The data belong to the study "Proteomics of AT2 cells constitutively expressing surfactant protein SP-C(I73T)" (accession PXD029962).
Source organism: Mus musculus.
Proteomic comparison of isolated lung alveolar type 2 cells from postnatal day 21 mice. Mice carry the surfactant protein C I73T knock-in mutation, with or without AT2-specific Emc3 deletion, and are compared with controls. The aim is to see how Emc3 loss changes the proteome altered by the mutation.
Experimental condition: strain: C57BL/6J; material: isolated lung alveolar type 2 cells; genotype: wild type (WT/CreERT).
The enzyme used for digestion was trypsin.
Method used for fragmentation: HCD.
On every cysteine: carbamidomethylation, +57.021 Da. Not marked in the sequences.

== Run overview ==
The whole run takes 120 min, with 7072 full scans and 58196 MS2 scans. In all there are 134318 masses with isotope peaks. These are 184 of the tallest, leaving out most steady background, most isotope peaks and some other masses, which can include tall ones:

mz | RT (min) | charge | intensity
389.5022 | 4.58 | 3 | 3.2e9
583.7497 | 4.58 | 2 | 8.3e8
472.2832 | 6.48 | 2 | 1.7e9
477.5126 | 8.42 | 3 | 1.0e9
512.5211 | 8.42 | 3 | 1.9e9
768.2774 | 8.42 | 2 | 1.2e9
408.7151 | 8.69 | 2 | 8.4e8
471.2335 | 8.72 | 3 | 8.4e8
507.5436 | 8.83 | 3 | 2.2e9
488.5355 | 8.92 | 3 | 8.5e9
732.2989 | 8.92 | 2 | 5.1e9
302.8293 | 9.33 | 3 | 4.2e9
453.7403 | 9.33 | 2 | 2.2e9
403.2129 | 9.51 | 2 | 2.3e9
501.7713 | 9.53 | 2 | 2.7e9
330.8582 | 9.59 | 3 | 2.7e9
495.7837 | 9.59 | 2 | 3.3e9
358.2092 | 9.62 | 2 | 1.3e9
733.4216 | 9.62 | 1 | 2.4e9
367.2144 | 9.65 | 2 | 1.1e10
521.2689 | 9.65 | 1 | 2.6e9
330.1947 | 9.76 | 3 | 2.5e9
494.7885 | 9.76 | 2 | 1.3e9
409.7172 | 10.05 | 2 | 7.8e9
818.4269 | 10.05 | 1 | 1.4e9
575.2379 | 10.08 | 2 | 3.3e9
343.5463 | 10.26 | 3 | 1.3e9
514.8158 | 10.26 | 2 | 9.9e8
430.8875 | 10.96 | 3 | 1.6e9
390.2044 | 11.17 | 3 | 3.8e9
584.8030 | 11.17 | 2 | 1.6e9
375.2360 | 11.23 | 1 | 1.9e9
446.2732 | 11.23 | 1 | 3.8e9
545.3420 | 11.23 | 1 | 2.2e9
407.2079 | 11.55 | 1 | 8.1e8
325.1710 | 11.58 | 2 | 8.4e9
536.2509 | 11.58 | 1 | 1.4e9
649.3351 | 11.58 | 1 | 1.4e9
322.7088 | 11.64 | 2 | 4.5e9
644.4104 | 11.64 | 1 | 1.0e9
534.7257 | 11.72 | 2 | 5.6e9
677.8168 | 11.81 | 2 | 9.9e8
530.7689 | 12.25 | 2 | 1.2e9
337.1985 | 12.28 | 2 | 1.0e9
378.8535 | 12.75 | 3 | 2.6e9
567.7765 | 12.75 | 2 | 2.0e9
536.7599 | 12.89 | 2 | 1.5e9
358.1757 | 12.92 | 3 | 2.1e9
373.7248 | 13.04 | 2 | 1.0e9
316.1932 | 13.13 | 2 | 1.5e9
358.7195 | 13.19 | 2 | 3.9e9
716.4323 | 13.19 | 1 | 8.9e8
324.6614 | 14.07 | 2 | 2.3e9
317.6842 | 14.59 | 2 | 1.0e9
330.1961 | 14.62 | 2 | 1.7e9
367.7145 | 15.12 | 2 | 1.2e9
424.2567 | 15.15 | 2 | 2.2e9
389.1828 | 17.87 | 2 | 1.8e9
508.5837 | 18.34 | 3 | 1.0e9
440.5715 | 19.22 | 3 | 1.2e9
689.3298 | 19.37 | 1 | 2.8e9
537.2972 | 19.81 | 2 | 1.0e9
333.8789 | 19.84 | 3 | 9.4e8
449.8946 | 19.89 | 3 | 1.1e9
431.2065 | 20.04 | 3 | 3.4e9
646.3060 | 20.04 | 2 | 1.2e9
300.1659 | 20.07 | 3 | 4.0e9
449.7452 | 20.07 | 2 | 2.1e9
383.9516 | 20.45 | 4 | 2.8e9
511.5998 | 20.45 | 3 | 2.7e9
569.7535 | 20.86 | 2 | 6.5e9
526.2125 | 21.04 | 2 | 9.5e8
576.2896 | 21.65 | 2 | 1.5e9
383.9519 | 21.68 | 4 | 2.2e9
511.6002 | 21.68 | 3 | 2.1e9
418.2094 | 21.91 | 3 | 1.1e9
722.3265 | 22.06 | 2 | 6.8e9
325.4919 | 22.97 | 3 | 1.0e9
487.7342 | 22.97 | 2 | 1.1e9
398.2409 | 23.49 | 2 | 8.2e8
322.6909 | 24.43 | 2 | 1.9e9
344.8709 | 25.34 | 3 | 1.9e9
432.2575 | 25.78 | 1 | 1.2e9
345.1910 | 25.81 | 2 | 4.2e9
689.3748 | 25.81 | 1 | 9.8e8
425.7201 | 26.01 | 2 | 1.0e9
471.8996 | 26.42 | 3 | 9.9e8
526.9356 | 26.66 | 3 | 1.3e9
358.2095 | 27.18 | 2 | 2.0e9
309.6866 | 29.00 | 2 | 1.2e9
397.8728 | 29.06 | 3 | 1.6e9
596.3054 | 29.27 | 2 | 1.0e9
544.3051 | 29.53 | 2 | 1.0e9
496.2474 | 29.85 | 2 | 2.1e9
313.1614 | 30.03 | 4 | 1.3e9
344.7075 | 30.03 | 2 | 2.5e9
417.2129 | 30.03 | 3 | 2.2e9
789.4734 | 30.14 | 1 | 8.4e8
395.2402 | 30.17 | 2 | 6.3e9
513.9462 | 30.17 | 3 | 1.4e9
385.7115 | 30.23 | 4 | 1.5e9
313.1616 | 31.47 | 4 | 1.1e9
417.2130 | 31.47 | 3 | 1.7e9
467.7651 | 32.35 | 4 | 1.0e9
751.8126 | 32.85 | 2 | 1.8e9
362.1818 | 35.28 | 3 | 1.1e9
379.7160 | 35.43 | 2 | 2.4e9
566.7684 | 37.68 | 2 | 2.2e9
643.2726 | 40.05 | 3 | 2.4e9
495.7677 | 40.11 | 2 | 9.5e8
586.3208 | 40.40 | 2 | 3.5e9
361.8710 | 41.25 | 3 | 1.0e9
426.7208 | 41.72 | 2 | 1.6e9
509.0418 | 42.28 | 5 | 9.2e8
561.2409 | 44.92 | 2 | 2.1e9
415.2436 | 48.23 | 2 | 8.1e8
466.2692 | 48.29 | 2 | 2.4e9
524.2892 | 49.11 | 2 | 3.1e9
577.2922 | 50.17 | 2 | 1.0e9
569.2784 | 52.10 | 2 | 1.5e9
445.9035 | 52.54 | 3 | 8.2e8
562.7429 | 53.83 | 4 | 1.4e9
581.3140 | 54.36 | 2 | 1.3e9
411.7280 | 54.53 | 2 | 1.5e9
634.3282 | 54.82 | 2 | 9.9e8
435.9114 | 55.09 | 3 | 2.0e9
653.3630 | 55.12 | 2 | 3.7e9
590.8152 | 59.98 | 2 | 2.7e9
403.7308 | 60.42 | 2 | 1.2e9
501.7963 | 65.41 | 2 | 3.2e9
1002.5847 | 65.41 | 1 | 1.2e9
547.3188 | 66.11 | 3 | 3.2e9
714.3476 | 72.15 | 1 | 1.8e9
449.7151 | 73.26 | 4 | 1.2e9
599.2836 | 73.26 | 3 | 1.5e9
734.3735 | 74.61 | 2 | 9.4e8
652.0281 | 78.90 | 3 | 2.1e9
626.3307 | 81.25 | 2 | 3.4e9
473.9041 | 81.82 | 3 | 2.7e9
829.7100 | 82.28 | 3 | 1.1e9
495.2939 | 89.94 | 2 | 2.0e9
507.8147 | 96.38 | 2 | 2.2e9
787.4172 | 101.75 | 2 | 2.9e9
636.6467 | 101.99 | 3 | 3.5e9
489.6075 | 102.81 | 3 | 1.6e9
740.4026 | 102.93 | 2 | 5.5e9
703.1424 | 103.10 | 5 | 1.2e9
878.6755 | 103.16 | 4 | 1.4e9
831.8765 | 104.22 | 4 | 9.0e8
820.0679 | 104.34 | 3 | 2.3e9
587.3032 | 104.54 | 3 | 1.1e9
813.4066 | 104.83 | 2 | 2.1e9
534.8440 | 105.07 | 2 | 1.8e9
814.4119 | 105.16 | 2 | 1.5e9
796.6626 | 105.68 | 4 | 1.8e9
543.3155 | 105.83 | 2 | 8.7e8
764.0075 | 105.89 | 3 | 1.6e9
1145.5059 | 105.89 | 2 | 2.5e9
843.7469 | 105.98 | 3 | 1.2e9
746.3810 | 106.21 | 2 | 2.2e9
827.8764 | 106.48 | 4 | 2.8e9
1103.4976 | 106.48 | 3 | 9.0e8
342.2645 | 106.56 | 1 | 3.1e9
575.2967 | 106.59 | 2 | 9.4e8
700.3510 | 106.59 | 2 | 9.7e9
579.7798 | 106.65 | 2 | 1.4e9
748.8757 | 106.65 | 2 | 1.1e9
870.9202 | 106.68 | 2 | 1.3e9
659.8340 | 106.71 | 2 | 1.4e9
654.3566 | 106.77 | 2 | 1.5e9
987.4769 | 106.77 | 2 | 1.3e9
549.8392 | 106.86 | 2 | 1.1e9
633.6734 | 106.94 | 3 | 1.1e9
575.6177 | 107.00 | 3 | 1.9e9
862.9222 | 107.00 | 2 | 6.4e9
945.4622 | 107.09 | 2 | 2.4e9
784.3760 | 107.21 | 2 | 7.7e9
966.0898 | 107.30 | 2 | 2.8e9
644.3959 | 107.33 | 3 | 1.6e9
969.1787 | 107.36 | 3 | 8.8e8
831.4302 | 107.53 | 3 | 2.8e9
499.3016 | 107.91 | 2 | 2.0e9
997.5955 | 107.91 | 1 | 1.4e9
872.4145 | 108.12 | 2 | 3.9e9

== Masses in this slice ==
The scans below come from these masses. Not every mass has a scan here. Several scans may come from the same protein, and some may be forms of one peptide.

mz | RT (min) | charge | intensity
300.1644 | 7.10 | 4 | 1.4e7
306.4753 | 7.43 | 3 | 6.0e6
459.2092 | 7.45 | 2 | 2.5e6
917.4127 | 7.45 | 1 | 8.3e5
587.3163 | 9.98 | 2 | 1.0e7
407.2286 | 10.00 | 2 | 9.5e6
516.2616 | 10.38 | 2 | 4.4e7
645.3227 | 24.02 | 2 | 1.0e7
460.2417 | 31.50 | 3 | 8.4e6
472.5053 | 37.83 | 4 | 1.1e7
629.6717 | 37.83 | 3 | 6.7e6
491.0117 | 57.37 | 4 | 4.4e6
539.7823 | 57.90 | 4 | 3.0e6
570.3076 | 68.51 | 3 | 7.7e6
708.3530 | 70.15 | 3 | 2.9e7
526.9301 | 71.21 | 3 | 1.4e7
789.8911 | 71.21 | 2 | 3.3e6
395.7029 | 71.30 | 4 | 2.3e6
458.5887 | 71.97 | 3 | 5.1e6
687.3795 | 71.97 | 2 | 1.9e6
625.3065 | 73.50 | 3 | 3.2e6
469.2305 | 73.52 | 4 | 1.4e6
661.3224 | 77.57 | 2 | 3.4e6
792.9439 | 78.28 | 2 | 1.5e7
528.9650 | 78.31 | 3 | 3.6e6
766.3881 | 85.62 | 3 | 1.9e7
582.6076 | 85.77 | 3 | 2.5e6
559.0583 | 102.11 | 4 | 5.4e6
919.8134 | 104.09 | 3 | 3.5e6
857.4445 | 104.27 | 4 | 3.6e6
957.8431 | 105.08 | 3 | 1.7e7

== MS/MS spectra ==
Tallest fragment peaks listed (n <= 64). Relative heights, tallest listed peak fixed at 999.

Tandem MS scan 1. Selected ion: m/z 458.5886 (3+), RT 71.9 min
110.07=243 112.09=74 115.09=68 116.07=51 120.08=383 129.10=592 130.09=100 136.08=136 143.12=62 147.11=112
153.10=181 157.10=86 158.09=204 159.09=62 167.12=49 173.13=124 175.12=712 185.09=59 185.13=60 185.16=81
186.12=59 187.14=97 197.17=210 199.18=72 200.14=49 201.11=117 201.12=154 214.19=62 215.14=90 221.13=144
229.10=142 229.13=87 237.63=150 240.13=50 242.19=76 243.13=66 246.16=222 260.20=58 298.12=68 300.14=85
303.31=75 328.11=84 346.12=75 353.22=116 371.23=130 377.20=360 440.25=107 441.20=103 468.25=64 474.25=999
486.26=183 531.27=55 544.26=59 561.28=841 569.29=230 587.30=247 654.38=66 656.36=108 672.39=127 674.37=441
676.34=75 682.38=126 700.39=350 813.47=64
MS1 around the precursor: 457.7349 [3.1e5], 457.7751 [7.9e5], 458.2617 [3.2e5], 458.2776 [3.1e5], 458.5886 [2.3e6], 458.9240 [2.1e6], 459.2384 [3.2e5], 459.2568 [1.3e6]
Call: KLEDTILSPMAR
Certainty: confident, 99%
Protein: Ciliary rootlet coiled-coil protein 2 (Crocc2, F6XLV1)
Ion assignments: Imm-R-NH3 = 112.09; int(SP-CO) = 157.10; y1-NH3 = 158.09; int(LS-CO) = 173.13; y1 = 175.12; int(SP) = 185.09; int(TI-CO) = 187.14; int(PM-CO) = 201.11; int(LS) = 201.12; a2 = 214.19; int(TI) = 215.14; int(PM) = 229.10; y2-NH3 = 229.13; y4(2+) = 237.63; b2 = 242.19; int(LE) = 243.13; y2 = 246.16; int(PMA) = 300.14; int(EDT-H2O) = 328.11; int(EDT) = 346.12; b3-H2O = 353.22; b3 = 371.23; y3 = 377.20; b4-H2O = 468.25; y4 = 474.25; b4 = 486.26; y5-NH3 = 544.26; y5 = 561.28; b5-H2O = 569.29; b5 = 587.30; y6-H2O = 656.36; a6 = 672.39; y6 = 674.37; b6-H2O = 682.38; b6 = 700.39; b7 = 813.47

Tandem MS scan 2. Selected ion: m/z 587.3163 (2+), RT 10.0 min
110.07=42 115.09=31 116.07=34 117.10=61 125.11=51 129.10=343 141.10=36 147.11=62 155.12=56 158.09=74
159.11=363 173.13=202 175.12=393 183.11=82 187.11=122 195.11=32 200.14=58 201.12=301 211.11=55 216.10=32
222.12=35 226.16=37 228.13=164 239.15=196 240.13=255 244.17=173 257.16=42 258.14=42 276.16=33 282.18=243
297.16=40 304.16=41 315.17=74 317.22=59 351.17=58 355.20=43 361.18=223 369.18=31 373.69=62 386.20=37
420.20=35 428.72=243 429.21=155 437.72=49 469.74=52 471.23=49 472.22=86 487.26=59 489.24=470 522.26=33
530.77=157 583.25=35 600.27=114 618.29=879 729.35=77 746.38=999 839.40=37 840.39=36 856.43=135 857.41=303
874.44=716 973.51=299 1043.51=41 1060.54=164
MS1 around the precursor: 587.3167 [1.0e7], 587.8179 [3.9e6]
Call: LSVQKEQGER
Certainty: confident, 99%
Protein: Ciliary rootlet coiled-coil protein 2 (Crocc2, F6XLV1)
Ion assignments: y1-NH3 = 158.09; int(SV-CO) = 159.11; a2 = 173.13; y1 = 175.12; b2-H2O = 183.11; int(SV) = 187.11; int(VQ-CO) = 200.14; b2 = 201.12; int(VQ) = 228.13; int(KE-H2O) = 240.13; int(QK) = 257.16; int(KE) = 258.14; b3-H2O = 282.18; int(SVQ-H2O) = 297.16; y2 = 304.16; int(SVQ) = 315.17; y3 = 361.18; y6(2+) = 373.69; int(QKE) = 386.20; y7-H2O(2+) = 428.72; y7-NH3(2+) = 429.21; y7(2+) = 437.72; y4-H2O = 471.23; y4-NH3 = 472.22; y8(2+) = 487.26; y4 = 489.24; y9-NH3(2+) = 522.26; y9(2+) = 530.77; y5-H2O = 600.27; y5 = 618.29; y6-NH3 = 729.35; y6 = 746.38; y7-H2O = 856.43; y7-NH3 = 857.41; y7 = 874.44; y8 = 973.51; y9-NH3 = 1043.51; y9 = 1060.54

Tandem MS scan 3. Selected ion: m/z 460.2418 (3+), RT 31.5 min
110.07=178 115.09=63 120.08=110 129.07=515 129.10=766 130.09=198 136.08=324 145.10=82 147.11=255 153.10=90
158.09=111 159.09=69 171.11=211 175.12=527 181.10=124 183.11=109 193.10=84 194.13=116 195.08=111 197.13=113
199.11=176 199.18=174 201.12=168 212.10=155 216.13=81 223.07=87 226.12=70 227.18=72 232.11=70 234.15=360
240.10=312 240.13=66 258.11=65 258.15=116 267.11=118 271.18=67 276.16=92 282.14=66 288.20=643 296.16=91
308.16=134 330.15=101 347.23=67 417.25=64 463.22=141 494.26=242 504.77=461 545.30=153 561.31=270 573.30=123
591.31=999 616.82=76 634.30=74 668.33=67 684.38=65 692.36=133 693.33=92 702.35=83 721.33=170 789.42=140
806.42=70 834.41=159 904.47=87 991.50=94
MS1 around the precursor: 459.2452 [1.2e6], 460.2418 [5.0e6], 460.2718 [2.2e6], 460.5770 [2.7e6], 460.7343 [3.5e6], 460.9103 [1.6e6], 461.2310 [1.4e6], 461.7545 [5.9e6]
Call: EQLSGYRQELR
Certainty: confident, 99%
Protein: Ciliary rootlet coiled-coil protein 2 (Crocc2, F6XLV1)
Ion assignments: Imm-Y = 136.08; y1-NH3 = 158.09; y1 = 175.12; b2-H2O = 240.10; int(LSG-H2O) = 240.13; b2 = 258.11; int(LSG) = 258.15; y2-NH3 = 271.18; y2 = 288.20; y3 = 417.25; y8(2+) = 504.77; y4 = 545.30; y9(2+) = 561.31; y10-NH3(2+) = 616.82; y5-NH3 = 684.38; a7 = 806.42; b7 = 834.41; y7-NH3 = 904.47; y8-NH3 = 991.50
Probable co-eluting peptide: MPTPPSYK/2 at m/z 460.73, with y1 = 147.11; b3 = 330.15; y4 = 494.26; y5 = 591.31; y6 = 692.36; y7 = 789.42

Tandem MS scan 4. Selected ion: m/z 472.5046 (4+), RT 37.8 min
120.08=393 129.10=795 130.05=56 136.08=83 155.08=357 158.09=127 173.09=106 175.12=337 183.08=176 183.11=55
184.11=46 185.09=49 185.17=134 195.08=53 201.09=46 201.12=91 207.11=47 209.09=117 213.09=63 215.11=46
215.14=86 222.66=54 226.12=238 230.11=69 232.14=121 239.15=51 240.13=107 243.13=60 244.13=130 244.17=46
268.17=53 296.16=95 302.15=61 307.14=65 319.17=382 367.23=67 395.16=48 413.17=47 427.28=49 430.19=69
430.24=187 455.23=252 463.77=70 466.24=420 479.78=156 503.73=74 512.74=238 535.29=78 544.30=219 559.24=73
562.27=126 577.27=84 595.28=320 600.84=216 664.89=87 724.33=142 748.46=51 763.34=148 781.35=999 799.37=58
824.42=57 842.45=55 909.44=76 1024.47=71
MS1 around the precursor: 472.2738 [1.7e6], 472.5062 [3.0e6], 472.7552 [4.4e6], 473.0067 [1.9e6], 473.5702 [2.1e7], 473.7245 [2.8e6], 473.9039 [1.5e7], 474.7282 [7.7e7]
Call: EAETQKLEVTNAELRR
Certainty: confident, 99%
Protein: Ciliary rootlet coiled-coil protein 2 (Crocc2, F6XLV1)
Ion assignments: y1-NH3 = 158.09; a2 = 173.09; y1 = 175.12; b2-H2O = 183.08; b2 = 201.09; y3(2+) = 222.66; b4-H2O = 413.17; y3-NH3 = 427.28; int(AETQ) = 430.19; y7(2+) = 430.24; y8(2+) = 479.78; y9-H2O(2+) = 535.29; y9(2+) = 544.30; b5 = 559.24; y10(2+) = 600.84; y11(2+) = 664.89; y7-NH3 = 842.45

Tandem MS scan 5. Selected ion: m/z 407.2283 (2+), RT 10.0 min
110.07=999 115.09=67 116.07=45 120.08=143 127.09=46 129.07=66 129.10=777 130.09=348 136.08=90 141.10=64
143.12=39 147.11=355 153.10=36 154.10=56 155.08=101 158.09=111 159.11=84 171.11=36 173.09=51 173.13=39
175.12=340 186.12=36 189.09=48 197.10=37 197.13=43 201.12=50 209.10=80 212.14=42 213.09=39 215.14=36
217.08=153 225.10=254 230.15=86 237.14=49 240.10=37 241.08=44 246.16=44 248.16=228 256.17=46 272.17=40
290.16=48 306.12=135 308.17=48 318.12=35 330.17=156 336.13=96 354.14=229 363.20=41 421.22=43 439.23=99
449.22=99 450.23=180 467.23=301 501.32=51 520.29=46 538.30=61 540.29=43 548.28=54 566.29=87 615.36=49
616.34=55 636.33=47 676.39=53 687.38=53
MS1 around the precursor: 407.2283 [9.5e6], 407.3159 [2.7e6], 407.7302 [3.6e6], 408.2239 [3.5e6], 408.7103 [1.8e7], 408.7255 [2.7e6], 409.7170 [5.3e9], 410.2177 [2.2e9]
Call: HSELVTK
Certainty: confident, 99%
Protein: Ciliary rootlet coiled-coil protein 2 (Crocc2, F6XLV1)
Ion assignments: Imm-H = 110.07; y1-H2O = 129.10; y1-NH3 = 130.09; y1 = 147.11; int(VT-CO) = 173.13; int(SE-CO) = 189.09; a2 = 197.10; int(VT) = 201.12; int(SE) = 217.08; b2 = 225.10; y2-H2O = 230.15; y2 = 248.16; int(SEL) = 330.17; b3-H2O = 336.13; b3 = 354.14; a4 = 439.23; b4-H2O = 449.22; b4 = 467.23; a5 = 538.30; b5-H2O = 548.28; b5 = 566.29; y6 = 676.39

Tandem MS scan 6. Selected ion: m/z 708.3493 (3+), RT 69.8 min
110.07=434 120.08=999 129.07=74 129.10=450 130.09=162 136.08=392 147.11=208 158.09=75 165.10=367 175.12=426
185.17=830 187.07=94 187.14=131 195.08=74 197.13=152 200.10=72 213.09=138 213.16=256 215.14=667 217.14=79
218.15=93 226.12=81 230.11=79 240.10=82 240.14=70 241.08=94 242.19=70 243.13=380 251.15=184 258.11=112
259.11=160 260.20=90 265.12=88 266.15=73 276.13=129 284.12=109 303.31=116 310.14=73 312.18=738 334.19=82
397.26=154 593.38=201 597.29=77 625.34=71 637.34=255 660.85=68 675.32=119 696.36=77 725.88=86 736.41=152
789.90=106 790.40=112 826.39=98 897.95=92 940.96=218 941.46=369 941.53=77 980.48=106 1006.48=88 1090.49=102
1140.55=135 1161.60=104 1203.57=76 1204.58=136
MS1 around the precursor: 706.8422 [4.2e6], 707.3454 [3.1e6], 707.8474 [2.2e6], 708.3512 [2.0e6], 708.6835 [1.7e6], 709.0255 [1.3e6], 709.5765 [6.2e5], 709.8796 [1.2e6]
Call: LESSQEEAAGLREQLSGYR
Certainty: probable, 90%
Protein: Ciliary rootlet coiled-coil protein 2 (Crocc2, F6XLV1)
Ion assignments: Imm-Y = 136.08; y1-NH3 = 158.09; y1 = 175.12; int(AAG) = 200.10; a2 = 215.14; b2 = 243.13; y11(2+) = 625.34; y12(2+) = 660.85; y14(2+) = 789.90; y14(2+)+i = 790.40; y17(2+) = 940.96; y17(2+)+i = 941.46; y10-NH3 = 1161.60

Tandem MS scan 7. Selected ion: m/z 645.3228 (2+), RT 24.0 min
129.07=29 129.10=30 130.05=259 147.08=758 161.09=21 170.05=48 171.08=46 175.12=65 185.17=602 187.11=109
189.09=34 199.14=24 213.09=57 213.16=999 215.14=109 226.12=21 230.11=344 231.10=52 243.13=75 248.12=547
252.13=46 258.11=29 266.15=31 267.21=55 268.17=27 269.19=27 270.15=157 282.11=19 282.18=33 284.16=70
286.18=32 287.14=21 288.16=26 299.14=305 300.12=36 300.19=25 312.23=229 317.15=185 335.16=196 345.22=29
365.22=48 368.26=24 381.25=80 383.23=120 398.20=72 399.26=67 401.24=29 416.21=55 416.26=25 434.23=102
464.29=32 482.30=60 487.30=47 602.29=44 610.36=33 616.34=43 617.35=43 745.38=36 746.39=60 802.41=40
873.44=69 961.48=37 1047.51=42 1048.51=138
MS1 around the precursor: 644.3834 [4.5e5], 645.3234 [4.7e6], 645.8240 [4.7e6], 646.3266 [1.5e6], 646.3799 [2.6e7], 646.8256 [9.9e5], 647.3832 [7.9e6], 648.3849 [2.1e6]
Call: LESSQEEAAGLR
Certainty: probable, 90%
Protein: Ciliary rootlet coiled-coil protein 2 (Crocc2, F6XLV1)
Ion assignments: y1 = 175.12; a2 = 215.14; b2 = 243.13; y3 = 345.22; y4 = 416.26; y5 = 487.30; y6 = 616.34; y7 = 745.38; y8 = 873.44; y10 = 1047.51

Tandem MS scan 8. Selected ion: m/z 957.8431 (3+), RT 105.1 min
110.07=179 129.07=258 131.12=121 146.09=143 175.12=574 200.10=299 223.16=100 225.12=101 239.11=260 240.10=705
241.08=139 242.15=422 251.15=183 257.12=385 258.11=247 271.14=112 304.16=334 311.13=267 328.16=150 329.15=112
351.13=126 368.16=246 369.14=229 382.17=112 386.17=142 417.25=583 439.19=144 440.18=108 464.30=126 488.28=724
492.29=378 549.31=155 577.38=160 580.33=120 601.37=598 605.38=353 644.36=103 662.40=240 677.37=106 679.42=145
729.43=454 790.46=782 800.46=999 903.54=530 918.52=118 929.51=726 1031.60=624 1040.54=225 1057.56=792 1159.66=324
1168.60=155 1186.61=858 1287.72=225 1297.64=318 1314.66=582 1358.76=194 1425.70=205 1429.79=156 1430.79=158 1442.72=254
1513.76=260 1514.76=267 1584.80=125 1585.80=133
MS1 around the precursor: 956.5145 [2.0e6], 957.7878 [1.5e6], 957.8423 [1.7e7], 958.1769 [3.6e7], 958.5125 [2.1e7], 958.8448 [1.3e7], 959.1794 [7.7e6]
Call: LQLHLGQLQQQAAQQEQEAQLALER
Certainty: confident, 99%
Protein: Ciliary rootlet coiled-coil protein 2 (Crocc2, F6XLV1)
Ion assignments: Imm-H = 110.07; y1 = 175.12; int(QA) = 200.10; int(LH-CO) = 223.16; b2-NH3 = 225.12; int(QE-H2O) = 240.10; b2 = 242.15; int(LH) = 251.15; int(QQ) = 257.12; int(QE) = 258.11; int(QAA) = 271.14; y2 = 304.16; int(QEA-H2O) = 311.13; int(QQA) = 328.16; int(QEA) = 329.15; int(QQE-H2O) = 368.16; int(QQE) = 386.17; y3 = 417.25; a4 = 464.30; y4 = 488.28; b4 = 492.29; a5 = 577.38; b10(2+) = 580.33; y5 = 601.37; b5 = 605.38; b11(2+) = 644.36; b6 = 662.40; y6 = 729.43; b7 = 790.46; y7 = 800.46; b8 = 903.54; y8 = 929.51; b9 = 1031.60; y9-NH3 = 1040.54; y9 = 1057.56; b10 = 1159.66; y10-H2O = 1168.60; y10 = 1186.61; b11 = 1287.72; y11-NH3 = 1297.64; y11 = 1314.66; b12 = 1358.76; y12-NH3 = 1425.70; b13 = 1429.79; b13+i = 1430.79; y12 = 1442.72; y13 = 1513.76; y13+i = 1514.76; y14 = 1584.80; y14+i = 1585.80

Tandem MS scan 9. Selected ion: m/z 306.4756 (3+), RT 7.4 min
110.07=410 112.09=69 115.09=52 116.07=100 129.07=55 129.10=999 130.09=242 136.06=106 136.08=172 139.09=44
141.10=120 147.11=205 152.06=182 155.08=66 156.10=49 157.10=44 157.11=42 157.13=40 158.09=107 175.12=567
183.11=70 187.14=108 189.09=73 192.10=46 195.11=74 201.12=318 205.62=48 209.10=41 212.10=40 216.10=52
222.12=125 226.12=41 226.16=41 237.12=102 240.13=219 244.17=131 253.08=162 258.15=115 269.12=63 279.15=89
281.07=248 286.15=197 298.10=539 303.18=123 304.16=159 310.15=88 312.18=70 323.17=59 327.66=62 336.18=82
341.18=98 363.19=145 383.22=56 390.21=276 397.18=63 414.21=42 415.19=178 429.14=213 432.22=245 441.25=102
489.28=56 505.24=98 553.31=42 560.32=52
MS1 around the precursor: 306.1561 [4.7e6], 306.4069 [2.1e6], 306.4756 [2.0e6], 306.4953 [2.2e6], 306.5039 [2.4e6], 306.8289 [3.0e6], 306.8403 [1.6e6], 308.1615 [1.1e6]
Call: CHMVSQR
Certainty: confident, 99%
Protein: Ciliary rootlet coiled-coil protein 2 (Crocc2, F6XLV1)
Ion assignments: Imm-H = 110.07; Imm-R-NH3 = 112.09; y1-H2O = 157.11; y1-NH3 = 158.09; y1 = 175.12; y2-NH3 = 286.15; b2 = 298.10; y2 = 303.18; y3 = 390.21; b3 = 429.14; y4 = 489.28

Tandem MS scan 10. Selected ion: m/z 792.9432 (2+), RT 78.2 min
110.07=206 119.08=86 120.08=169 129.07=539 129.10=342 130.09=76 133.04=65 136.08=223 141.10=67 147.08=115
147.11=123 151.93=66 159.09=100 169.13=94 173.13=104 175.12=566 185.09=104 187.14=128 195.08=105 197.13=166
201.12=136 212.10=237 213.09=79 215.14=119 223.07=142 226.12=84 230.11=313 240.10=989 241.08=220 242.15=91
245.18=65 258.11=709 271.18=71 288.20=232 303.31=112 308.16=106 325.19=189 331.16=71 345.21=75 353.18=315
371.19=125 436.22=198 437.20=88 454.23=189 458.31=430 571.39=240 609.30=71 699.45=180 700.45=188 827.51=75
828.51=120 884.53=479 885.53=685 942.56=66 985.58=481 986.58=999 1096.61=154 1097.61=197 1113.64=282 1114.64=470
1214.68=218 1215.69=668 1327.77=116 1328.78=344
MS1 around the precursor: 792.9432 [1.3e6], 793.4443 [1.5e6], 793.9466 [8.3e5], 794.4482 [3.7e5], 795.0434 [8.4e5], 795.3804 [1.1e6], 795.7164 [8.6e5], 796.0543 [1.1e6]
Call: EQLTQTGQQLGLIR
Certainty: confident, 99%
Protein: Ciliary rootlet coiled-coil protein 2 (Crocc2, F6XLV1)
Ion assignments: y1 = 175.12; int(LT-CO) = 187.14; int(LT-H2O) = 197.13; int(LT) = 215.14; a2 = 230.11; b2-H2O = 240.10; b2-NH3 = 241.08; int(QL) = 242.15; b2 = 258.11; y2-NH3 = 271.18; y2 = 288.20; int(TQT) = 331.16; b3-H2O = 353.18; b3 = 371.19; b4-H2O = 454.23; y4 = 458.31; y5 = 571.39; y6 = 699.45; y7 = 827.51; y8 = 884.53; y9 = 985.58; y10-NH3 = 1096.61; y10-NH3+i = 1097.61; y10 = 1113.64; y11 = 1214.68; y12 = 1327.77

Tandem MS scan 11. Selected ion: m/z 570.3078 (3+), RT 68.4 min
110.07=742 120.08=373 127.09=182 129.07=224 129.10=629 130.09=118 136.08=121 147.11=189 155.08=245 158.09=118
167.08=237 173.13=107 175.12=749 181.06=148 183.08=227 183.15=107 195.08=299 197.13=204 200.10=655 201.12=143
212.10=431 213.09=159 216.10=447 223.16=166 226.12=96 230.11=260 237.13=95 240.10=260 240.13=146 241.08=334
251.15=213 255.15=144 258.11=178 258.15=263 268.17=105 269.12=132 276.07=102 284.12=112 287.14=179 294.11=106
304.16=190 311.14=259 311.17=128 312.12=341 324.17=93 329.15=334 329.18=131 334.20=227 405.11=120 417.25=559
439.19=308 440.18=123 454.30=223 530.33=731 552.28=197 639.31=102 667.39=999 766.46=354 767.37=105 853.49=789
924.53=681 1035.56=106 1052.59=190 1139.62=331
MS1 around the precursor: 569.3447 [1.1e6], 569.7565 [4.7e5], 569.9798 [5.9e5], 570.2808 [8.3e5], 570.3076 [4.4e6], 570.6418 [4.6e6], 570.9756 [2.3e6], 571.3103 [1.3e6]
Call: QEAQLSQASVHLLER
Certainty: confident, 99%
Protein: Ciliary rootlet coiled-coil protein 2 (Crocc2, F6XLV1)
Ion assignments: Imm-H = 110.07; y1-NH3 = 158.09; int(LS-CO) = 173.13; y1 = 175.12; int(AQ) = 200.10; int(LS) = 201.12; int(SQ) = 216.10; int(HL-CO) = 223.16; a2 = 230.11; int(VH) = 237.13; b2-H2O = 240.10; int(ASV-H2O) = 240.13; b2-NH3 = 241.08; int(HL) = 251.15; b2 = 258.11; int(ASV) = 258.15; y2-NH3 = 287.14; y2 = 304.16; b3-H2O = 311.14; int(QLS-H2O) = 311.17; b3-NH3 = 312.12; int(SVH) = 324.17; b3 = 329.15; int(QLS) = 329.18; y5(2+) = 334.20; y3 = 417.25; b4-H2O = 439.19; b4-NH3 = 440.18; y4 = 530.33; b5-H2O = 552.28; b6-H2O = 639.31; y5 = 667.39; y6 = 766.46; b7-H2O = 767.37; y7 = 853.49; y8 = 924.53; y9-NH3 = 1035.56; y9 = 1052.59; y10 = 1139.62

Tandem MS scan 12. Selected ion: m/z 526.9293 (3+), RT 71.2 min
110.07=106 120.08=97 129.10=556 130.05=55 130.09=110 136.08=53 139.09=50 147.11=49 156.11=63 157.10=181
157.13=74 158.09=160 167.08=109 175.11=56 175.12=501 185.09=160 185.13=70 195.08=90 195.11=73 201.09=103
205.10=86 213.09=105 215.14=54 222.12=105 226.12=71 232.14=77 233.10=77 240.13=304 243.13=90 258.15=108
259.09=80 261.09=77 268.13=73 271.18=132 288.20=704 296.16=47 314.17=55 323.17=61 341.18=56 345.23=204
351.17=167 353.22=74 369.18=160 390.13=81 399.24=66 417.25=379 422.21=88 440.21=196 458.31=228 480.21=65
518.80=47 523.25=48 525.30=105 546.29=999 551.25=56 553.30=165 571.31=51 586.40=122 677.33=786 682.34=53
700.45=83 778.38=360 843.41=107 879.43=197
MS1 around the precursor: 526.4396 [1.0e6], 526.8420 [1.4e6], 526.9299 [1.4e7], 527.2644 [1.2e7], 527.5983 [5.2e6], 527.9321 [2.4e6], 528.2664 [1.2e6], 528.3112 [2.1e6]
Call: EKEALETTMEELR
Certainty: confident, 99%
Protein: Ciliary rootlet coiled-coil protein 2 (Crocc2, F6XLV1)
Ion assignments: int(AL-CO) = 157.13; y1-NH3 = 158.09; y1 = 175.12; b3-H2O(2+) = 185.09; int(AL) = 185.13; int(EA) = 201.09; int(TM-CO) = 205.10; int(LE-CO) = 215.14; int(TM) = 233.10; b2-H2O = 240.13; int(LE) = 243.13; b2 = 258.15; int(EE) = 259.09; int(ME) = 261.09; y2-NH3 = 271.18; y2 = 288.20; int(EAL-H2O) = 296.16; int(EAL) = 314.17; b3-H2O = 369.18; int(MEE) = 390.13; y3-H2O = 399.24; y3 = 417.25; y7(2+) = 440.21; y4 = 546.29; b5-H2O = 553.30; b5 = 571.31; y5 = 677.33; b6-H2O = 682.34; y6 = 778.38; y7 = 879.43

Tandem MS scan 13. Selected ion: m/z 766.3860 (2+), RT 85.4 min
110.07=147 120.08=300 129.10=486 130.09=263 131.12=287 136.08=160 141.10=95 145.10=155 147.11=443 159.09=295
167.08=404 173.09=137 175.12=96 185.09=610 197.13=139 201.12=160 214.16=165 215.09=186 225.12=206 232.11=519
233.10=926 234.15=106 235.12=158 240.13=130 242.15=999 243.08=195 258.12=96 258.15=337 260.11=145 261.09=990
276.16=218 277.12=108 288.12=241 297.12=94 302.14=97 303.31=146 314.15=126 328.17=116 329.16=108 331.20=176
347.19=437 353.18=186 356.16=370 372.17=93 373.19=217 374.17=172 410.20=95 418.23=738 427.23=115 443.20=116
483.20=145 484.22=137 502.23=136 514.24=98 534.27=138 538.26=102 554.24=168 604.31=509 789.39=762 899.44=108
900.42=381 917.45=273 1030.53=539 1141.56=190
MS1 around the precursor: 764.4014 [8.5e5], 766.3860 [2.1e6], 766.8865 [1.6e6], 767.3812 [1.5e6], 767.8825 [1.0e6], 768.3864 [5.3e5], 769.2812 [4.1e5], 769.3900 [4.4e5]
Call: EMLQLQGQWAAEK
Certainty: confident, 99%
Protein: Ciliary rootlet coiled-coil protein 2 (Crocc2, F6XLV1)
Ion assignments: y1-H2O = 129.10; y1-NH3 = 130.09; y1 = 147.11; Imm-W = 159.09; int(LQ-CO) = 214.16; a2 = 233.10; int(LQ) = 242.15; b2-H2O = 243.08; int(WA) = 258.12; y2-H2O = 258.15; b2 = 261.09; y2 = 276.16; int(QGQ) = 314.15; int(WAA) = 329.16; y3 = 347.19; b3-H2O = 356.16; int(GQW) = 372.17; int(MLQ) = 373.19; b3 = 374.17; y4 = 418.23; int(QLQG) = 427.23; int(GQWA) = 443.20; b4-H2O = 484.22; b4 = 502.23; y5 = 604.31; y7 = 789.39; y8-H2O = 899.44; y8-NH3 = 900.42; y8 = 917.45; y9 = 1030.53; y10-NH3 = 1141.56

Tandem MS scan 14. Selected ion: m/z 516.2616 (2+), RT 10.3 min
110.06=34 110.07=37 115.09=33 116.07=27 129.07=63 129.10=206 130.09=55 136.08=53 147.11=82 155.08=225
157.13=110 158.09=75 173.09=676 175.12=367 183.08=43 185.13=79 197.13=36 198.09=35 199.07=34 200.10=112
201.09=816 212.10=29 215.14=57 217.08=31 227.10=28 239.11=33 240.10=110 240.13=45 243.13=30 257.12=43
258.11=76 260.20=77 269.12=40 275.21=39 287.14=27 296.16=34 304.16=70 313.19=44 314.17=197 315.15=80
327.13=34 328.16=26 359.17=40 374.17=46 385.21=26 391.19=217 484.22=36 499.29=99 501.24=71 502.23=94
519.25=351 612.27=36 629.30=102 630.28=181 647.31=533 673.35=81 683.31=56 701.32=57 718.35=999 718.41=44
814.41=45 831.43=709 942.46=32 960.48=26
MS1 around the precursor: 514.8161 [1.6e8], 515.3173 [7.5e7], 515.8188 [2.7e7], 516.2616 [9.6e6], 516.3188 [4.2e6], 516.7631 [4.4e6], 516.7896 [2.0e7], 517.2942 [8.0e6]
Call: AELAQQSER
Certainty: confident, 99%
Protein: Ciliary rootlet coiled-coil protein 2 (Crocc2, F6XLV1)
Ion assignments: int(LA-CO) = 157.13; y1-NH3 = 158.09; a2 = 173.09; y1 = 175.12; b2-H2O = 183.08; int(LA) = 185.13; int(SE-H2O) = 199.07; int(AQ) = 200.10; b2 = 201.09; int(EL-CO) = 215.14; int(SE) = 217.08; int(EL) = 243.13; int(QQ) = 257.12; y2-NH3 = 287.14; b3-H2O = 296.16; y2 = 304.16; int(LAQ) = 313.19; b3 = 314.17; y5-H2O(2+) = 315.15; int(AQQ) = 328.16; y3-NH3 = 374.17; b4 = 385.21; y3 = 391.19; y4-H2O = 501.24; y4-NH3 = 502.23; y4 = 519.25; y5-H2O = 629.30; y5-NH3 = 630.28; y5 = 647.31; y6-NH3 = 701.32; y6 = 718.35; y7-NH3 = 814.41; y7 = 831.43; y8-H2O = 942.46; y8 = 960.48

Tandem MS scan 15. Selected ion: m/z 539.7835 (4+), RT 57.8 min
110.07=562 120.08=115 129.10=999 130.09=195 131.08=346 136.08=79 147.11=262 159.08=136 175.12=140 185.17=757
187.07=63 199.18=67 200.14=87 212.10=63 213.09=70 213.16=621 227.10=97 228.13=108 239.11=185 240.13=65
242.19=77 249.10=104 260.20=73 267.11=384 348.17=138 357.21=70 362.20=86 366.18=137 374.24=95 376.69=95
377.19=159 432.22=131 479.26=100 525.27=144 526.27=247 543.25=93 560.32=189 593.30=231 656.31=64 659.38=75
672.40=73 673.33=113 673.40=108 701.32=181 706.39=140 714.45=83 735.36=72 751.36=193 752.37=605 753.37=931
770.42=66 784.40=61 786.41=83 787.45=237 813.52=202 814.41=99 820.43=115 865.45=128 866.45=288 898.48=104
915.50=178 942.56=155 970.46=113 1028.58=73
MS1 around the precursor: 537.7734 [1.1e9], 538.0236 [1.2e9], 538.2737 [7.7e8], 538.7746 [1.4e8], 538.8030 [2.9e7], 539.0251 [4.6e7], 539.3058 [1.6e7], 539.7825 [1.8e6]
Call: SAADREALQGEIQNLKQER
Certainty: confident, 99%
Protein: Ciliary rootlet coiled-coil protein 2 (Crocc2, F6XLV1)
Ion assignments: a2 = 131.08; b2 = 159.08; y1 = 175.12; b3-H2O = 212.10; y3 = 432.22; y4 = 560.32; a7 = 673.33; y5 = 673.40; b7 = 701.32; y6-NH3 = 770.42; a8 = 786.41; y6 = 787.45; b8 = 814.41; y7-NH3 = 898.48; y7 = 915.50; y8 = 1028.58
Probable co-eluting peptide: HEVININLK/2 at m/z 540.32, with y1 = 147.11; y2 = 260.20; b2 = 267.11; b3 = 366.18; y3 = 374.24; b4 = 479.26; b5 = 593.30; b6 = 706.39; y6 = 714.45; y7 = 813.52; b7 = 820.43; y8 = 942.56

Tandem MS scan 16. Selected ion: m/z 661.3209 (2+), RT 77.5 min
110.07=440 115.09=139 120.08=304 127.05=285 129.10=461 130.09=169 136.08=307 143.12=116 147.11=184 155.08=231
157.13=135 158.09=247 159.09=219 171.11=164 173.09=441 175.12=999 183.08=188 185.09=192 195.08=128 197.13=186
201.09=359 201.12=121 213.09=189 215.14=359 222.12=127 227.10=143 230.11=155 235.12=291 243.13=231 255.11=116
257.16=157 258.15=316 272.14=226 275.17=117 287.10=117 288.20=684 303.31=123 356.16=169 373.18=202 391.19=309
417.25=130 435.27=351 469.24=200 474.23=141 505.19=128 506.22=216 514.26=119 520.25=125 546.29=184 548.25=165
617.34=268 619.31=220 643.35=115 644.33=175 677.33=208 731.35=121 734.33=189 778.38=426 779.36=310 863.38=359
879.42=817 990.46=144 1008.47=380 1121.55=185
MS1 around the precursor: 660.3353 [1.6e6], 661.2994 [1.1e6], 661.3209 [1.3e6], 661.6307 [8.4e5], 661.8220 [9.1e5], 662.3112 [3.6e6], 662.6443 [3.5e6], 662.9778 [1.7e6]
Against scan 12, this peptide measures about 257.14 Da lighter. Shared peaks include scan 12's y1, y2, y3, y4, y5, y6 and y7.
Call: EALETTMEELR
Certainty: confident, 99%
Protein: Ciliary rootlet coiled-coil protein 2 (Crocc2, F6XLV1)
Ion assignments: y1-NH3 = 158.09; a2 = 173.09; y1 = 175.12; b2-H2O = 183.08; b2 = 201.09; y2 = 288.20; y3 = 417.25; y4 = 546.29; y5 = 677.33; y6 = 778.38; y7 = 879.42; y8-H2O = 990.46; y8 = 1008.47; y9 = 1121.55
Probable co-eluting peptide: ELEGHISDLQEDLDSER/3 at m/z 662.31, with b2 = 243.13; y3 = 391.19; y4 = 506.22; y5 = 619.31; y6 = 734.33

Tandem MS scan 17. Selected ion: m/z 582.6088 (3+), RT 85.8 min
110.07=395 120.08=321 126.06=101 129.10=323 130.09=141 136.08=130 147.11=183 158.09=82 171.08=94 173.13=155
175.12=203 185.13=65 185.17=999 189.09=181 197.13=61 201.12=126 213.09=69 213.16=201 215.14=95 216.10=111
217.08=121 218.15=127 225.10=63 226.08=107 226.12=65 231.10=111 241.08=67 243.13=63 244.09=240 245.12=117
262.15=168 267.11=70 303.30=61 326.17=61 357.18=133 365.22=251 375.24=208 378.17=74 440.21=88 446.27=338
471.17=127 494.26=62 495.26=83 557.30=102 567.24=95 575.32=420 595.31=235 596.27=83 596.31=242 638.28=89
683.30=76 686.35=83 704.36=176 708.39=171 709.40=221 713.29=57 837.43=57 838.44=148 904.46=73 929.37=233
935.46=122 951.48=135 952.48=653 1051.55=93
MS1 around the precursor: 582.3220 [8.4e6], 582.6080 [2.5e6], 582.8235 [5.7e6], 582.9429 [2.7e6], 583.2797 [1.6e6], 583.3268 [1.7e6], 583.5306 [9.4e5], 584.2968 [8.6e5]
Call: SELEHSMDLEEALSR
Certainty: confident, 99%
Protein: Ciliary rootlet coiled-coil protein 2 (Crocc2, F6XLV1)
Ion assignments: Imm-H = 110.07; y1-NH3 = 158.09; y1 = 175.12; a2 = 189.09; b2 = 217.08; y2-NH3 = 245.12; y2 = 262.15; y3 = 375.24; y4 = 446.27; int(HSMD) = 471.17; y5-H2O = 557.30; y5 = 575.32; b5 = 596.27; b6 = 683.30; y6-H2O = 686.35; y6 = 704.36; b8 = 929.37

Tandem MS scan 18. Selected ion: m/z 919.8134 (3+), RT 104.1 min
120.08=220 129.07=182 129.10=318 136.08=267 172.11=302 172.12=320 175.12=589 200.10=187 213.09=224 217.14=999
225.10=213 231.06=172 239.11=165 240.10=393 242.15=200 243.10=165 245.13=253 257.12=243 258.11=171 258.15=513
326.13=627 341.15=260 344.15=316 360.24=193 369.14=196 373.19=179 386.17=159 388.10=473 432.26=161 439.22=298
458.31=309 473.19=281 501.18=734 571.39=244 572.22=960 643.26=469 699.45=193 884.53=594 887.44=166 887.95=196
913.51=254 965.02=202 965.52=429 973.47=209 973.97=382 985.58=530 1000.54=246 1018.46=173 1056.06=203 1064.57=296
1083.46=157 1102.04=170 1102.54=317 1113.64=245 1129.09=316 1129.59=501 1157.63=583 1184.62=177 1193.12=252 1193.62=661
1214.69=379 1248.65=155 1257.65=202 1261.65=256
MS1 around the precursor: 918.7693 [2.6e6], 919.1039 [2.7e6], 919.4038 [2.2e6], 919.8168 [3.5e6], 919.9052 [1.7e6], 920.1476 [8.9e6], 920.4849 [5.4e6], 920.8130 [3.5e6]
Relative to scan 10, the neutral mass is about 1172.55 Da heavier. The peaks in common include that scan's y1, y4, y5, y6, y8, y9, y10 and y11.
Call: MLQQEQAGMREQLTQTGQQLGLIR
Certainty: confident, 99%
Protein: Ciliary rootlet coiled-coil protein 2 (Crocc2, F6XLV1)
Ion assignments: y1 = 175.12; a2 = 217.14; b2 = 245.13; int(QAG) = 257.12; b3 = 373.19; int(QQE) = 386.17; y4 = 458.31; y5 = 571.39; y6 = 699.45; y8 = 884.53; y17(2+) = 965.02; y17(2+)+i = 965.52; y9 = 985.58; y18(2+) = 1000.54; y19-NH3(2+) = 1056.06; y19(2+) = 1064.57; y10 = 1113.64; y20(2+) = 1129.09; y20(2+)+i = 1129.59; y21-NH3(2+) = 1184.62; y21(2+) = 1193.12; y21(2+)+i = 1193.62; y11 = 1214.69; y22-NH3(2+) = 1248.65

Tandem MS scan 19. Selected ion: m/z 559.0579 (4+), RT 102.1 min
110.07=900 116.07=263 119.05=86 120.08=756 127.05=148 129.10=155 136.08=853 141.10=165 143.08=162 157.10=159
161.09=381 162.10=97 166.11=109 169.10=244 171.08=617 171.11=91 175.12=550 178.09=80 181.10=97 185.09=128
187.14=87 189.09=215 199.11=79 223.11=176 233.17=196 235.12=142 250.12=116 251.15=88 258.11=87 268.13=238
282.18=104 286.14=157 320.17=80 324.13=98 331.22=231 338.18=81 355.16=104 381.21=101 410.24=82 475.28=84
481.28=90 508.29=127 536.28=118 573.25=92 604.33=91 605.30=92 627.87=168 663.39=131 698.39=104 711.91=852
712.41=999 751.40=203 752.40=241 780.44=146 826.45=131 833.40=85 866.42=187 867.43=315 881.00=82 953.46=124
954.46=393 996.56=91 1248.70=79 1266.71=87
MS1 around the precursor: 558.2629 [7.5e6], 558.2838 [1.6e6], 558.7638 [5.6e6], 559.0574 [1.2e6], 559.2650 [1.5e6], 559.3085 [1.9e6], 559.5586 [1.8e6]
Call: TSSPTSLHPALQAVQAAIERR
Certainty: probable, 90%
Protein: Ciliary rootlet coiled-coil protein 2 (Crocc2, F6XLV1)
Ion assignments: Imm-H = 110.07; a2 = 161.09; y2(2+) = 166.11; b2-H2O = 171.08; y1 = 175.12; b2 = 189.09; b3-H2O = 258.11; int(SPT-H2O) = 268.13; int(PAL) = 282.18; int(SPT) = 286.14; int(SLH-H2O) = 320.17; y2 = 331.22; int(SLH) = 338.18; b4-H2O = 355.16; int(PALQ) = 410.24; int(PALQA) = 481.28; int(PTSLH) = 536.28; y11(2+) = 627.87; y12(2+) = 663.39; y6-NH3 = 698.39; y13(2+) = 711.91; y13(2+)+i = 712.41; y14(2+) = 780.44; y7-NH3 = 826.45; y9-NH3 = 996.56

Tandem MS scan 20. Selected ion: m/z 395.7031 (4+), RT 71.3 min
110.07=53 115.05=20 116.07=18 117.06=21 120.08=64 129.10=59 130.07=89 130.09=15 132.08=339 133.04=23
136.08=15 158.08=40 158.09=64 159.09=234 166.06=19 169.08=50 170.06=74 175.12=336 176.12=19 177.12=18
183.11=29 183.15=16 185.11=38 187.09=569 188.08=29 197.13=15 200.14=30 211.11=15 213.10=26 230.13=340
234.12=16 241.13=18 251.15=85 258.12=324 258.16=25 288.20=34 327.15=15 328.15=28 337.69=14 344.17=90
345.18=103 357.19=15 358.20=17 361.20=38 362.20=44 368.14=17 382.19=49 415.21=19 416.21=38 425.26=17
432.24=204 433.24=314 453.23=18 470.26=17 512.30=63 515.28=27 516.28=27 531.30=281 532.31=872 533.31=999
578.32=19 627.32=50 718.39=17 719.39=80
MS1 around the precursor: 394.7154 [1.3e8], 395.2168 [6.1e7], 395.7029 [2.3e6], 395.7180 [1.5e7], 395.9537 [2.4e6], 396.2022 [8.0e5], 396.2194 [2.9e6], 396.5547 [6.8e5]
Call: LHMACLNLDSHLR
Certainty: probable, 90%
Protein: Ciliary rootlet coiled-coil protein 2 (Crocc2, F6XLV1)
Ion assignments: Imm-H = 110.07; Imm-C(cam) = 133.04; y1-NH3 = 158.09; y1 = 175.12; b2 = 251.15; y2 = 288.20; b3 = 382.19; y3 = 425.26; b4 = 453.23; y4 = 512.30; y5 = 627.32

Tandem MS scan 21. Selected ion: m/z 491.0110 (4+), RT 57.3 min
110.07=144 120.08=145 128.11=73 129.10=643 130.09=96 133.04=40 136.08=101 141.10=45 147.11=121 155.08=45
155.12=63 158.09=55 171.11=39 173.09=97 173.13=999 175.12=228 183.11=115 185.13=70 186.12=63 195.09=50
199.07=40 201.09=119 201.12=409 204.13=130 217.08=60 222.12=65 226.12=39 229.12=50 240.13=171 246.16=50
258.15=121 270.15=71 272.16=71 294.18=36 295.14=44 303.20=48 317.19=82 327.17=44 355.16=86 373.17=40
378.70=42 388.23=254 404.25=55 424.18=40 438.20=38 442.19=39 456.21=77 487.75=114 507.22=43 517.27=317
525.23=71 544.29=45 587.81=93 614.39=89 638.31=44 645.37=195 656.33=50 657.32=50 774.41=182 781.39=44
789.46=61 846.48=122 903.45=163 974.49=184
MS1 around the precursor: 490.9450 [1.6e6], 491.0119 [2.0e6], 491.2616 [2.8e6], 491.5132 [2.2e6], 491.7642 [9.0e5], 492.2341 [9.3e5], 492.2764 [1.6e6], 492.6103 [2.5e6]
Call: EKDTLSLSLAEEKEAAAR
Certainty: confident, 99%
Protein: Ciliary rootlet coiled-coil protein 2 (Crocc2, F6XLV1)
Ion assignments: y1-NH3 = 158.09; y1 = 175.12; b2-H2O = 240.13; y2 = 246.16; b2 = 258.15; int(SLA) = 272.16; y3 = 317.19; b3-H2O = 355.16; b3 = 373.17; y7-H2O(2+) = 378.70; y4 = 388.23; b4-H2O = 456.21; y9(2+) = 487.75; y5 = 517.27; y10(2+) = 544.29; y11(2+) = 587.81; y6 = 645.37; b6-H2O = 656.33; y7 = 774.41; y8 = 903.45; y9 = 974.49

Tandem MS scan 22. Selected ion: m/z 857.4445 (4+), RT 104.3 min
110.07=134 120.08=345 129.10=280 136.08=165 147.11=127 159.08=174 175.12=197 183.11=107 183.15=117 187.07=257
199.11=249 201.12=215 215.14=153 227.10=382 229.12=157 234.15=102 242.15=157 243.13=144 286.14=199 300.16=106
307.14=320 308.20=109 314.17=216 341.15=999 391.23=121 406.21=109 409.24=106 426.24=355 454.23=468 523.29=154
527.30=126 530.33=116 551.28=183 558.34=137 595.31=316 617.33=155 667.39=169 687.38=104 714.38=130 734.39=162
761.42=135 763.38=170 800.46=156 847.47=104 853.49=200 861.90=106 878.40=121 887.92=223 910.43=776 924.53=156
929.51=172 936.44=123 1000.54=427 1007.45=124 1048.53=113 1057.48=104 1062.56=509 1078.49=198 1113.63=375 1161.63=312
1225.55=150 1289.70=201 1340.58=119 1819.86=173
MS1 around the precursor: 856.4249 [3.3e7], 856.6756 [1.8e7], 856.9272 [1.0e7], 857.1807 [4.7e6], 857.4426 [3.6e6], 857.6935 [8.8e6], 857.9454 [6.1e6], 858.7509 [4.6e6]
Relative to scan 11, the neutral mass is about 1717.85 Da heavier. Shared peaks include that scan's y1, y4, y5, y7 and y8.
Call: AQEHEDLLGQLEAQRQEAQLSQASVHLLER
Certainty: possible, 60%
Protein: Ciliary rootlet coiled-coil protein 2 (Crocc2, F6XLV1), if the peptide is right
Ion assignments: Imm-H = 110.07; y1 = 175.12; y4 = 530.33; y5 = 667.39; b20(3+) = 763.38; y7 = 853.49; y8 = 924.53; b8 = 936.44

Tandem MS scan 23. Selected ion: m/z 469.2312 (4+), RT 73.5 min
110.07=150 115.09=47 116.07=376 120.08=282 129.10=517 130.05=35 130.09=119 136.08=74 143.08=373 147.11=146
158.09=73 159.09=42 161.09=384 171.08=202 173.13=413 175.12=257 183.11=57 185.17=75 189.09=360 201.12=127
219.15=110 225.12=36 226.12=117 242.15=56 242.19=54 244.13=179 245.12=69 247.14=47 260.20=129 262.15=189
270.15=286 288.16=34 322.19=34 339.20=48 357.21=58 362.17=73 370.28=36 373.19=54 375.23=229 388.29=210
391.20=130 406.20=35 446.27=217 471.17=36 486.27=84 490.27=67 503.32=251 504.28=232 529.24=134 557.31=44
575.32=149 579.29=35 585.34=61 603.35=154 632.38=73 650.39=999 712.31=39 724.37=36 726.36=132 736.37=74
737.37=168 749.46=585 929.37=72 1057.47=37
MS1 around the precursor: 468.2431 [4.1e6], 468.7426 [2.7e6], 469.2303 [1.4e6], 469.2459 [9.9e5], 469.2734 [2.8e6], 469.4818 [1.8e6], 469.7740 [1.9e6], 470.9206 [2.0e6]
Compared with scan 17, this peptide measures about 128.09 Da heavier. The peaks in common include scan 17's y1, y2, y3, y4 and y5. Shifted by that mass: scan 17's b5 to 724.37 (b6 here), b8 to 1057.47 (b9 here).
Call: KSELEHSMDLEEALSR
Certainty: confident, 99%
Protein: Ciliary rootlet coiled-coil protein 2 (Crocc2, F6XLV1)
Ion assignments: Imm-H = 110.07; y1-NH3 = 158.09; y1 = 175.12; y2-NH3 = 245.12; y2 = 262.15; y3 = 375.23; b7(2+) = 406.20; y4 = 446.27; b9(2+) = 529.24; y5-H2O = 557.31; y5 = 575.32; b6 = 724.37; b9 = 1057.47

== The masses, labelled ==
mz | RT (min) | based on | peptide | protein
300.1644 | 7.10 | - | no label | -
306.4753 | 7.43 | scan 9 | CHMVSQR | Crocc2
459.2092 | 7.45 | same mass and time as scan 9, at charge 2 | CHMVSQR | Crocc2
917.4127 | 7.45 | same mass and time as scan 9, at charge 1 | CHMVSQR | Crocc2
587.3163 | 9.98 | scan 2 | LSVQKEQGER | Crocc2
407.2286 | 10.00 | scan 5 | HSELVTK | Crocc2
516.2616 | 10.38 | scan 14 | AELAQQSER | Crocc2
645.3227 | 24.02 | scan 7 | LESSQEEAAGLR | Crocc2
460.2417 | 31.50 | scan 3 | EQLSGYRQELR | Crocc2
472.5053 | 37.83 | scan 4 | EAETQKLEVTNAELRR | Crocc2
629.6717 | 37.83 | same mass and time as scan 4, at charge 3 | EAETQKLEVTNAELRR | Crocc2
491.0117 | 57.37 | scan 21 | EKDTLSLSLAEEKEAAAR | Crocc2
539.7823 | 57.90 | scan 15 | SAADREALQGEIQNLKQER | Crocc2
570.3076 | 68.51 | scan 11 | QEAQLSQASVHLLER | Crocc2
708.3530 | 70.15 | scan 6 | LESSQEEAAGLREQLSGYR | Crocc2
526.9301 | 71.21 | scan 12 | EKEALETTMEELR | Crocc2
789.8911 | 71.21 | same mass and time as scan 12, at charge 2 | EKEALETTMEELR | Crocc2
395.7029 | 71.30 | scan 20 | LHMACLNLDSHLR | Crocc2
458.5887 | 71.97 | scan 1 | KLEDTILSPMAR | Crocc2
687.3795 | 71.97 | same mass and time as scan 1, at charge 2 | KLEDTILSPMAR | Crocc2
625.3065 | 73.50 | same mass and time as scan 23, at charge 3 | KSELEHSMDLEEALSR | Crocc2
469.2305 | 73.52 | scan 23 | KSELEHSMDLEEALSR | Crocc2
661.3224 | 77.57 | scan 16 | EALETTMEELR | Crocc2
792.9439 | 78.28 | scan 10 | EQLTQTGQQLGLIR | Crocc2
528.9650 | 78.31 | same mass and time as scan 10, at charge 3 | EQLTQTGQQLGLIR | Crocc2
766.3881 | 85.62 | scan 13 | EMLQLQGQWAAEK | Crocc2
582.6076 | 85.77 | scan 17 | SELEHSMDLEEALSR | Crocc2
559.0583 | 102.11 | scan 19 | TSSPTSLHPALQAVQAAIERR | Crocc2
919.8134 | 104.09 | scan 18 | MLQQEQAGMREQLTQTGQQLGLIR | Crocc2
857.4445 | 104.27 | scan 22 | AQEHEDLLGQLEAQRQEAQLSQASVHLLER (uncertain) | Crocc2, if the peptide is right
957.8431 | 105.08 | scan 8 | LQLHLGQLQQQAAQQEQEAQLALER | Crocc2

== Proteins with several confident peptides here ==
- Scans 1, 2, 3, 4, 5, 6, 7, 8, 9, 10, 11, 12, 13, 14, 15, 16, 17, 18, 19, 20, 21 and 23: 22 peptides of Ciliary rootlet coiled-coil protein 2 (Crocc2, F6XLV1). These scans cover residues 27-38, 120-126, 140-155, 260-272, 292-304, 321-330, 416-436, 447-469, 494-521, 528-543, 553-561, 680-703, 796-802, 867-891, 906-923 and 935-953 of its 1638 residues. Scan 22 may belong here too.